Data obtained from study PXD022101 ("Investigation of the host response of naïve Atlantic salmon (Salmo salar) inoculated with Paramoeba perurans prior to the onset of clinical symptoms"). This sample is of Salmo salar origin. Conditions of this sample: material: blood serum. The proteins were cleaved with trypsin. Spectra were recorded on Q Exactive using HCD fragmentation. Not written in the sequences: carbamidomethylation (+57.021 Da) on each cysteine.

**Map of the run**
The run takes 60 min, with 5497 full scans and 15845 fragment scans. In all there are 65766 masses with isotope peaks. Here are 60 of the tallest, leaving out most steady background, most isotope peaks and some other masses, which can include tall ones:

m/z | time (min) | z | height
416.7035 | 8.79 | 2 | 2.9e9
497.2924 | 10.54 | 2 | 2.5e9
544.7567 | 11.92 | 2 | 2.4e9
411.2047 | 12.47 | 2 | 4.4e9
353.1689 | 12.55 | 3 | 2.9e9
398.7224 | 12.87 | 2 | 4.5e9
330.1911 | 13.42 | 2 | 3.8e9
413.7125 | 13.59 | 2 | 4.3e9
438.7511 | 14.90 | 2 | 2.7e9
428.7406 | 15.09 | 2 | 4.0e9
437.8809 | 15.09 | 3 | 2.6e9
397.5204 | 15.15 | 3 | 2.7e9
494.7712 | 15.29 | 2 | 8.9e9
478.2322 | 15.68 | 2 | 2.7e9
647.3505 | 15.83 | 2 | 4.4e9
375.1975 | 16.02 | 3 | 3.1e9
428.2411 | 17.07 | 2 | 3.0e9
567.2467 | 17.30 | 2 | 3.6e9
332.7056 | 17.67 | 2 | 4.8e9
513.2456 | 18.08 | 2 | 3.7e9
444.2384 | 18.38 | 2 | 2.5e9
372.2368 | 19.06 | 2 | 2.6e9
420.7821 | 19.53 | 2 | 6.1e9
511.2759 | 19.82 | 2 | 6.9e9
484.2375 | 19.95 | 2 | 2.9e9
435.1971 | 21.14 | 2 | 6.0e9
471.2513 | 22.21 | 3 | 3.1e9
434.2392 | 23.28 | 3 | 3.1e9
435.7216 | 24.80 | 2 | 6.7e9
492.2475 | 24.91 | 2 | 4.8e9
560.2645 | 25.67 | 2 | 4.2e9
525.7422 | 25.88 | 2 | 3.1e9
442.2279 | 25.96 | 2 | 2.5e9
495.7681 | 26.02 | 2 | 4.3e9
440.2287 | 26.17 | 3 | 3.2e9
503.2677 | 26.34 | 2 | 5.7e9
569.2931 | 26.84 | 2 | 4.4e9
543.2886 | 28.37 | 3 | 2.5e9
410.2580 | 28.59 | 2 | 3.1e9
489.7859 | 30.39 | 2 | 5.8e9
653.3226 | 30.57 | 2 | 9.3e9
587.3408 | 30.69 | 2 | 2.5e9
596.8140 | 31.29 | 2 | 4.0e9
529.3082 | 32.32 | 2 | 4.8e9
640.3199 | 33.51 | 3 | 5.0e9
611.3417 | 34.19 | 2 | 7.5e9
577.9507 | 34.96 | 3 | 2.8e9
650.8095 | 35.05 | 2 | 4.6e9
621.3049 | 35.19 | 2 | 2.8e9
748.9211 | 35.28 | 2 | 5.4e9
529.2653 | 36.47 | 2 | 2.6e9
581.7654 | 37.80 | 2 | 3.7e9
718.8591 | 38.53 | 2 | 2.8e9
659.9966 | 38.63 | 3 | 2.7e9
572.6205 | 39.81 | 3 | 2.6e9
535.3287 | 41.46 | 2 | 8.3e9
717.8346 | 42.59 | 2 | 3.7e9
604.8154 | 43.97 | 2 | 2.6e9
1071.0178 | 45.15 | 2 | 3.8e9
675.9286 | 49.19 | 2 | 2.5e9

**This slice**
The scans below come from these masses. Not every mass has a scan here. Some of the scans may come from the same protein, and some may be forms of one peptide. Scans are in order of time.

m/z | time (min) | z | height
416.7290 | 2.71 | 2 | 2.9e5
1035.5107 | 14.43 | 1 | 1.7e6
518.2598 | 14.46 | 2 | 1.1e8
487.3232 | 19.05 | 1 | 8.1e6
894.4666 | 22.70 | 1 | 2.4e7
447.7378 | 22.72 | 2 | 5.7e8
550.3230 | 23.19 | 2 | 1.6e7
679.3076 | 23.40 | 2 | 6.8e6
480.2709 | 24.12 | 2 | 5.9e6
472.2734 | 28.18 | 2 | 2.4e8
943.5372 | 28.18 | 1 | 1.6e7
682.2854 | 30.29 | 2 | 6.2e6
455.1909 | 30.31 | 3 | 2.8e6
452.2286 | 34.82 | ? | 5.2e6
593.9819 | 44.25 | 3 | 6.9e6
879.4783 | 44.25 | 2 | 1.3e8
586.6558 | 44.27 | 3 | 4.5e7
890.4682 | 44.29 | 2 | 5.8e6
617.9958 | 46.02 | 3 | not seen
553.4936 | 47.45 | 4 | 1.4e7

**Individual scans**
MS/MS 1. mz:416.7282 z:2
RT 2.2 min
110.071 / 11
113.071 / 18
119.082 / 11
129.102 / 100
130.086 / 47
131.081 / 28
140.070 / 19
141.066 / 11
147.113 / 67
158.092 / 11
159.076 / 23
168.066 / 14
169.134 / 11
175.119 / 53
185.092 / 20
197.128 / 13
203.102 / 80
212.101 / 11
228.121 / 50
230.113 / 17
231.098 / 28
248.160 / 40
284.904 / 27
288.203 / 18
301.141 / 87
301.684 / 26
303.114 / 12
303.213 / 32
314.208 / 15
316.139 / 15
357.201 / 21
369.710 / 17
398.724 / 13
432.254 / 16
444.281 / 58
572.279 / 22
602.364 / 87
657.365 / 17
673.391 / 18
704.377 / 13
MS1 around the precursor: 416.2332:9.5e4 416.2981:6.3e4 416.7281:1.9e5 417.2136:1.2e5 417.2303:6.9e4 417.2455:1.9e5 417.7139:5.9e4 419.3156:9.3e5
Interpretation: TEGIEKR (prob. 0.95)
Protein: Complement C4 (LOC106573398, A0ABM3EVL7)
Assignments:
158.092 y1-NH3
175.119 y1
203.102 a2
231.098 b2
301.684 y5(2+)
303.213 y2
357.201 y6-H2O(2+)
432.254 y3
602.364 y5

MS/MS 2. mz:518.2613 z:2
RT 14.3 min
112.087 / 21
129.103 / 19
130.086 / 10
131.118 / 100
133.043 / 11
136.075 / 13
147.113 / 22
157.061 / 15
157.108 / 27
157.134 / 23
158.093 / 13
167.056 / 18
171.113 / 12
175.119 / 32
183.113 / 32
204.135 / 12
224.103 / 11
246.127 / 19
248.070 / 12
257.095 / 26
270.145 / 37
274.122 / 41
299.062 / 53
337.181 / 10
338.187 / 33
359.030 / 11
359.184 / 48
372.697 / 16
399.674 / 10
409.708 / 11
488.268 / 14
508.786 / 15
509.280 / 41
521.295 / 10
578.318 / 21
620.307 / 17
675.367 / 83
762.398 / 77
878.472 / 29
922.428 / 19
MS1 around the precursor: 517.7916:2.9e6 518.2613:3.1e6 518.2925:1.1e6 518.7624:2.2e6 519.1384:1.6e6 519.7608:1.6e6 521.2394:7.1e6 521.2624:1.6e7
Interpretation: LCSPGSSSIK (prob. 0.99)
Protein: Complement C4 (LOC106573398, A0ABM3EVL7)
Assignments:
129.103 y1-H2O
130.086 y1-NH3
133.043 imm(C(cam))
147.113 y1
246.127 a2
274.122 b2
338.187 y7(2+)
372.697 y8-H2O(2+)
521.295 y5
578.318 y6
675.367 y7
762.398 y8
922.428 y9

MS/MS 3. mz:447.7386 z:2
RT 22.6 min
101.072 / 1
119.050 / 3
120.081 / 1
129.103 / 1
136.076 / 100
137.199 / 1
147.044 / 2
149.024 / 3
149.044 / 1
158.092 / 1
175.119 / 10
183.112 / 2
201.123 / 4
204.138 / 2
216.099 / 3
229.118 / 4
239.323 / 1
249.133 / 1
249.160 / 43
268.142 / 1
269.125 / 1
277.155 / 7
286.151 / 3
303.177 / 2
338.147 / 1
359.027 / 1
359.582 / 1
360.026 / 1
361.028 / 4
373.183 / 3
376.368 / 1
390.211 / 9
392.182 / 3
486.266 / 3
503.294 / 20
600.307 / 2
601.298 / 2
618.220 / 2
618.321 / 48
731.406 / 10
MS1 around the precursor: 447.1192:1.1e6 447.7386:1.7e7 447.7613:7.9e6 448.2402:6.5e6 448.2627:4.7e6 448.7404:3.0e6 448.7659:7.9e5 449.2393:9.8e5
Interpretation: YLDLSQR (prob. 0.99)
Protein: Complement C4 (LOC106573398, A0ABM3EVL7)
Assignments:
101.072 imm(Q)
136.076 imm(Y)
158.092 y1-NH3
175.119 y1
183.112 int. LS-H2O
201.123 int. LS
216.099 int. SQ
229.118 int. LD
249.160 a2
277.155 b2
286.151 y2-NH3
303.177 y2
373.183 y3-NH3
390.211 y3
392.182 b3
486.266 y4-NH3
503.294 y4
600.307 y5-H2O
601.298 y5-NH3
618.321 y5
731.406 y6

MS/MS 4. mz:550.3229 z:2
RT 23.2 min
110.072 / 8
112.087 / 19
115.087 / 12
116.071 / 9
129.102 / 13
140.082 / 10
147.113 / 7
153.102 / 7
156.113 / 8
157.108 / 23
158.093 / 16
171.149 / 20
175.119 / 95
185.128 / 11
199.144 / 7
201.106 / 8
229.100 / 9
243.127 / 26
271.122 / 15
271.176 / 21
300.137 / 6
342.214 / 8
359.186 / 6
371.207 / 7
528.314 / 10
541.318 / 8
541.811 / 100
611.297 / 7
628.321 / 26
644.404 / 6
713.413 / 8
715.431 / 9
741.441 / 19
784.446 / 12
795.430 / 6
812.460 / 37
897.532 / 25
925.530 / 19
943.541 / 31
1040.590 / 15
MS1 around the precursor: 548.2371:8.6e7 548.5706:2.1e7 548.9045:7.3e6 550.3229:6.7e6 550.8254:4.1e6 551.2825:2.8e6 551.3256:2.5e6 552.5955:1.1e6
Interpretation: RMAPTALALR (prob. 0.99)
Protein: Complement C4 (LOC106573398, A0ABM3EVL7)
Assignments:
112.087 imm(R-NH3)
157.108 y1-H2O
158.093 y1-NH3
175.119 y1
185.128 int. AL
271.122 b2-NH3
271.176 y2-NH3
300.137 int. MAP
342.214 y3-NH3
359.186 b3
371.207 b7(2+)
541.318 parent-H2O(2+)
541.811 parent-NH3(2+)
611.297 b6-NH3
628.321 b6
644.404 y6
897.532 a9
925.530 b9
943.541 y9

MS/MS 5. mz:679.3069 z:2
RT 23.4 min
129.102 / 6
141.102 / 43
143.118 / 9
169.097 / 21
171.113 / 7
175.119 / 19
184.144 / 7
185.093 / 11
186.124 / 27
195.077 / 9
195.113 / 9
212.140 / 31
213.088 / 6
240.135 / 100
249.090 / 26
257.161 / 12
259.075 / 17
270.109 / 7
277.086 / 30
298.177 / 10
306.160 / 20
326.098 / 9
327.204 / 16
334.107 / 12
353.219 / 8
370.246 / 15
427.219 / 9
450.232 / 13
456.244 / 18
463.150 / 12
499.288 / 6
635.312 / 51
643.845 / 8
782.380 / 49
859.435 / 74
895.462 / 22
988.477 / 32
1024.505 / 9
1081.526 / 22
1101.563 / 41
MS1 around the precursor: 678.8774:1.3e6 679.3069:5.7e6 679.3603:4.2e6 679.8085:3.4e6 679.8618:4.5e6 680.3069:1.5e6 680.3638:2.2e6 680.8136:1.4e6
Interpretation: M[+15.9949]EGELFGQSTSR (prob. 0.99)
Protein: Complement C4 (LOC106573398, A0ABM3EVL7)
Assignments:
175.119 y1
213.088 b2-CH4SO
249.090 a2
259.075 b2-H2O
270.109 b3-CH4SO
277.086 b2
334.107 b3
450.232 y4
463.150 b4
635.312 y6
782.380 y7
895.462 y8
1024.505 y9
1081.526 y10

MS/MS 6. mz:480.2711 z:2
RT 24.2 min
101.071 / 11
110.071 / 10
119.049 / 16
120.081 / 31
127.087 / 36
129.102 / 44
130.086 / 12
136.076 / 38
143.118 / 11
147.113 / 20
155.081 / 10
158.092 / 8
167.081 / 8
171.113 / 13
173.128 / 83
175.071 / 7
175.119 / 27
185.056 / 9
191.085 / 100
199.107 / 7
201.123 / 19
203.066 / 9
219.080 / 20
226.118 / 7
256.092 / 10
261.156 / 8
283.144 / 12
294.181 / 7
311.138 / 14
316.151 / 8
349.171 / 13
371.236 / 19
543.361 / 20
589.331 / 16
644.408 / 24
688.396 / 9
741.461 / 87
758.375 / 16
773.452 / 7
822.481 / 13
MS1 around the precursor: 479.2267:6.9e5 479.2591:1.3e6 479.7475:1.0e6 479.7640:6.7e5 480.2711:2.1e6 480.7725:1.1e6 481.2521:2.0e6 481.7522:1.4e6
Compared with scan 4, the neutral mass is about 140.10 Da lighter. Recurring here: that scan's y1 and y6. Shifted by that mass: scan 4's b3 to 219.080 (b2 here).
Interpretation: M[+15.9949]APTALALR (prob. 0.99)
Protein: Complement C4 (LOC106573398, A0ABM3EVL7)
Assignments:
155.081 b2-CH4SO
158.092 y1-NH3
175.119 y1
191.085 a2
219.080 b2
371.236 y7(2+)
543.361 y5
644.408 y6
741.461 y7

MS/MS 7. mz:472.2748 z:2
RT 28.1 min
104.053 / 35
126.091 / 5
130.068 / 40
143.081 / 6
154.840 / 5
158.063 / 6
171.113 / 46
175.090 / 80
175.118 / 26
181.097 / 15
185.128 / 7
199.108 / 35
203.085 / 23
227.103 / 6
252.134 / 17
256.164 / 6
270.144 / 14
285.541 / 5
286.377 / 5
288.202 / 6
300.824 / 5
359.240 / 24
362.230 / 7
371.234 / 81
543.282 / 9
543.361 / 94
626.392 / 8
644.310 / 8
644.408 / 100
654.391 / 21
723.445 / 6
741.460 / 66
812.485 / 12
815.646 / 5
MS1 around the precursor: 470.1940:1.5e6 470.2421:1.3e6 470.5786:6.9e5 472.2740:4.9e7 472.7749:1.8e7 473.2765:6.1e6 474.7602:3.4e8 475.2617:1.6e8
Against scan 6, this peptide measures about 15.99 Da lighter. The peaks in common include scan 6's y1, y5, y6, y7 and y7(2+). Moved by the same mass: scan 6's b2 to 203.085.
Interpretation: MAPTALALR (prob. 0.99)
Protein: Complement C4 (LOC106573398, A0ABM3EVL7)
Assignments:
104.053 imm(M)
171.113 int. PT-CO
175.090 a2
175.118 y1
181.097 int. PT-H2O
185.128 int. AL
199.108 int. PT
203.085 b2
252.134 int. APT-H2O
256.164 int. ALA
270.144 int. APT
288.202 y2
359.240 y3
362.230 y7-H2O(2+)
371.234 y7(2+)
543.361 y5
626.392 y6-H2O
644.408 y6
723.445 y7-H2O
741.460 y7

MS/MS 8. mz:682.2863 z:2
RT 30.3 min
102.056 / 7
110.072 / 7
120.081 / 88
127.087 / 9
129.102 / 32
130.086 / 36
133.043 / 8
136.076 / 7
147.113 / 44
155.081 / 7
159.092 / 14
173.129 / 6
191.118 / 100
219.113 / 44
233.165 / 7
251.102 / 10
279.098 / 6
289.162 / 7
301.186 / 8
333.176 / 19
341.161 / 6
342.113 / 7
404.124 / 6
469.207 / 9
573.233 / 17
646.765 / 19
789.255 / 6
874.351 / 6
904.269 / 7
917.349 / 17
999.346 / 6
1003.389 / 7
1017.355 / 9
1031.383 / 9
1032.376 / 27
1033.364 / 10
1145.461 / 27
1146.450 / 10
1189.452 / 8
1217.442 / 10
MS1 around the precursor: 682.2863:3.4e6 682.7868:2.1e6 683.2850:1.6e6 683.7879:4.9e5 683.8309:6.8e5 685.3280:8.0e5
Interpretation: AFLDCCIEGEK, carrying a sodium ion in place of a proton (+21.982 Da) at an undetermined site (prob. 0.90)
Protein: Complement C4 (LOC106573398, A0ABM3EVL7)
Assignments:
102.056 imm(E)
120.081 imm(F)
129.102 y1-H2O
130.086 y1-NH3
133.043 imm(C(cam))
147.113 y1
191.118 a2
219.113 b2
251.102 int. LD[+21.9819]
333.176 y3
469.207 b4
573.233 y9(2+)
646.765 y10(2+)
1031.383 b8
1032.376 y8
1145.461 y9
1217.442 b10

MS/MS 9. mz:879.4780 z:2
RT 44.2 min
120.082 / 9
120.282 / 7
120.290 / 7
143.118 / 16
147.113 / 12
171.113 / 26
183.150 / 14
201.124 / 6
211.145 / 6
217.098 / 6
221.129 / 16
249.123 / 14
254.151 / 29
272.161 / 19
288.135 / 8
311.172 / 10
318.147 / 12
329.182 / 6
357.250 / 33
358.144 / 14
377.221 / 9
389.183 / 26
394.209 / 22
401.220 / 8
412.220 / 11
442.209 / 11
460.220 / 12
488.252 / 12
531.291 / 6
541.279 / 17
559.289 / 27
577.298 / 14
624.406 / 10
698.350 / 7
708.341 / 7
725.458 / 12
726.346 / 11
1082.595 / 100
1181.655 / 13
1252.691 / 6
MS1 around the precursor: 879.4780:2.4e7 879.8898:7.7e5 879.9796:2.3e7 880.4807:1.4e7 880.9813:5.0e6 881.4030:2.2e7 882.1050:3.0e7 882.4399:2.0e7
Interpretation: AVTFSAVPMETGPIPIK (prob. 0.99)
Protein: Complement C4 (LOC106573398, A0ABM3EVL7)
Assignments:
120.082 imm(F)
143.118 a2
147.113 y1
171.113 b2
183.150 int. PI-CO
201.124 int. VT
211.145 int. PI
221.129 int. TF-CO
249.123 int. TF
254.151 b3-H2O
272.161 b3
357.250 y3
358.144 int. PME
401.220 b4-H2O
488.252 b5-H2O
559.289 b6-H2O
577.298 b6
624.406 y6
725.458 y7
1082.595 y10
1181.655 y11
1252.691 y12

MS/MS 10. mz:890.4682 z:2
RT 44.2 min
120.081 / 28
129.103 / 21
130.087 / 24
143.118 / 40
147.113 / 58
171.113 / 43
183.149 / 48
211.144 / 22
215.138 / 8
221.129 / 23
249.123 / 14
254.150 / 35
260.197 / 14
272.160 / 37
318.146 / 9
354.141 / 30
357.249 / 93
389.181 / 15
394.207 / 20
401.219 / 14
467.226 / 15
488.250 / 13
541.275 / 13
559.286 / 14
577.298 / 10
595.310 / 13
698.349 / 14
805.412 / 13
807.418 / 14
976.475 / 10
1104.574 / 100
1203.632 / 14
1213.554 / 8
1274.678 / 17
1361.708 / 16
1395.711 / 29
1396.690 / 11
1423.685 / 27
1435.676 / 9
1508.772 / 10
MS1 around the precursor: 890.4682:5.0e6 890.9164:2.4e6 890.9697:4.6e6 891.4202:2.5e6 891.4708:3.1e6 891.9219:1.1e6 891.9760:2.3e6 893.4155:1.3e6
Compared with scan 9, this peptide measures about 21.98 Da heavier. The peaks in common include scan 9's b2, b3, b6, y1 and y3. Shifted by that mass: that scan's y10 to 1104.574, y11 to 1203.632, y12 to 1274.678.
Interpretation: AVTFSAVPMETGPIPIK with a sodium ion in place of a proton (+21.982 Da) (unlocalised) (prob. 0.90)
Protein: Complement C4 (LOC106573398, A0ABM3EVL7)
Assignments:
120.081 imm(F)
129.103 y1-H2O
130.087 y1-NH3
143.118 a2
147.113 y1
171.113 b2
183.149 int. PI-CO
211.144 int. PI
221.129 int. TF-CO
249.123 int. TF
254.150 b3-H2O
260.197 y2
272.160 b3
357.249 y3
401.219 b4-H2O
488.250 b5-H2O
559.286 b6-H2O
577.298 b6
805.412 y15(2+)
1104.574 y10
1203.632 y11
1213.554 b12
1274.678 y12
1361.708 y13
1423.685 b14
1508.772 y14

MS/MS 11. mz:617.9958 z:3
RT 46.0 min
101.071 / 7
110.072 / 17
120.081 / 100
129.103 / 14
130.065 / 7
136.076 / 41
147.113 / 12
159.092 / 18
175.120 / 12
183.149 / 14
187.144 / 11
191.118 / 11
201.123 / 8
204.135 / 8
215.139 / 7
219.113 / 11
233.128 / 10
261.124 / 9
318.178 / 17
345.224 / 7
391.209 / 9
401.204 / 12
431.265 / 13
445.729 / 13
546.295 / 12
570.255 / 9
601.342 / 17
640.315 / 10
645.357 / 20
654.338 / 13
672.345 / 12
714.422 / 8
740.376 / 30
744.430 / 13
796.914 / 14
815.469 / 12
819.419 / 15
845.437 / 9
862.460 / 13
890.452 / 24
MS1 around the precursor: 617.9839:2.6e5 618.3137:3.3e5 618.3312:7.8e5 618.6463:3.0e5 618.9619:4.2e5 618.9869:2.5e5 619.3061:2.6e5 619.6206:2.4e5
Interpretation: RSFPPSFAFAVVDINGK (prob. 0.99)
Protein: Complement C4 (LOC106573398, A0ABM3EVL7)
Assignments:
120.081 imm(F)
129.103 y1-H2O
147.113 y1
191.118 int. FA-CO
204.135 y2
219.113 int. FA
318.178 y3
391.209 b3
401.204 b7-H2O(2+)
431.265 y4
445.729 b8(2+)
546.295 y5
645.357 y6
654.338 b6-H2O
672.345 b6
744.430 y7
815.469 y8
819.419 b7
862.460 a8
890.452 b8

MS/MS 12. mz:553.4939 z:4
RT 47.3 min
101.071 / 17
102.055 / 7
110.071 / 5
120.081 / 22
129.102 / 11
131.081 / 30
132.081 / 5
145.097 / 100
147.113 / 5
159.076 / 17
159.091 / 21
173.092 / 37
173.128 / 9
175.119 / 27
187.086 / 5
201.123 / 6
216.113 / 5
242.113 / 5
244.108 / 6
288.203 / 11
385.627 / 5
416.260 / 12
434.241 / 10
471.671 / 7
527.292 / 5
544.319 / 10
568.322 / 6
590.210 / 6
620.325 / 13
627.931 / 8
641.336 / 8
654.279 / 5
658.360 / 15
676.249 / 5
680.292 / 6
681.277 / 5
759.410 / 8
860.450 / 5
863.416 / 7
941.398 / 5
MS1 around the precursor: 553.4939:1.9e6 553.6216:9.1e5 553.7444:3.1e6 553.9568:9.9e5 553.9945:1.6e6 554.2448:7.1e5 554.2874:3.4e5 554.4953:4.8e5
Interpretation: TASATDIEDFFDTTNQQIR, carrying a calcium ion in place of two protons (+37.947 Da) at an undetermined site (prob. 0.40)
Protein: Complement C4 (LOC106573398, A0ABM3EVL7), if the peptide is right
Assignments:
101.071 imm(Q)
102.055 imm(E)
120.081 imm(F)
131.081 int. AS-CO
145.097 a2
159.076 int. AS
173.092 b2
175.119 y1
242.113 b3-H2O
288.203 y2
416.260 y3
527.292 y4-NH3
544.319 y4
641.336 y5-NH3
658.360 y5
759.410 y6
860.450 y7

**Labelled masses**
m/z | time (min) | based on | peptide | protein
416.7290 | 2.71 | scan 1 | TEGIEKR | Complement C4 (A0ABM3EVL7)
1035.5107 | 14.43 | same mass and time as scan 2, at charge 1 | LCSPGSSSIK | Complement C4 (A0ABM3EVL7)
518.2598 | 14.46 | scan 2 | LCSPGSSSIK | Complement C4 (A0ABM3EVL7)
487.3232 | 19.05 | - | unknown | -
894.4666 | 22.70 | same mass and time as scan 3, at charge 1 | YLDLSQR | Complement C4 (A0ABM3EVL7)
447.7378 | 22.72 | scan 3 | YLDLSQR | Complement C4 (A0ABM3EVL7)
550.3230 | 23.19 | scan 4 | RMAPTALALR | Complement C4 (A0ABM3EVL7)
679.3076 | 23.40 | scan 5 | M[+15.9949]EGELFGQSTSR | Complement C4 (A0ABM3EVL7)
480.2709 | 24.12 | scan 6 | M[+15.9949]APTALALR | Complement C4 (A0ABM3EVL7)
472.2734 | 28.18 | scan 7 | MAPTALALR | Complement C4 (A0ABM3EVL7)
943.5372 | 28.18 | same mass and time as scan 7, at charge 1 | MAPTALALR | Complement C4 (A0ABM3EVL7)
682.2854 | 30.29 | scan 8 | AFLDCCIEGEK, carrying a sodium ion in place of a proton (+21.982 Da) at an undetermined site | Complement C4 (A0ABM3EVL7)
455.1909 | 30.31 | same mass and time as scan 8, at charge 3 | AFLDCCIEGEK with a sodium ion in place of a proton (+21.982 Da); the site is not settled | Complement C4 (A0ABM3EVL7)
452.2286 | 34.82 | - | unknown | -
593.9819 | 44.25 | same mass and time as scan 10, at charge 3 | AVTFSAVPMETGPIPIK with a sodium ion in place of a proton (+21.982 Da); the site is not settled | Complement C4 (A0ABM3EVL7)
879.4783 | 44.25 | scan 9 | AVTFSAVPMETGPIPIK | Complement C4 (A0ABM3EVL7)
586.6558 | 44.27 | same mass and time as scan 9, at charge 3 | AVTFSAVPMETGPIPIK | Complement C4 (A0ABM3EVL7)
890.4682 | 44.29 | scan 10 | AVTFSAVPMETGPIPIK with a sodium ion in place of a proton (+21.982 Da); the site is not settled | Complement C4 (A0ABM3EVL7)
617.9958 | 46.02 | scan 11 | RSFPPSFAFAVVDINGK | Complement C4 (A0ABM3EVL7)
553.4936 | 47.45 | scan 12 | TASATDIEDFFDTTNQQIR with a calcium ion in place of two protons (+37.947 Da); the site is not settled (only a guess) | Complement C4 (A0ABM3EVL7), if the peptide is right

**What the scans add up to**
- Scans 1, 2, 3, 4, 5, 6, 7, 8, 9, 10 and 11: 9 peptides of Complement C4 (LOC106573398, A0ABM3EVL7). These scans cover residues 715-725, 761-777, 860-869, 883-899, 922-928, 970-981 and 1006-1022 of its 1724 residues. Scan 12 may belong here too.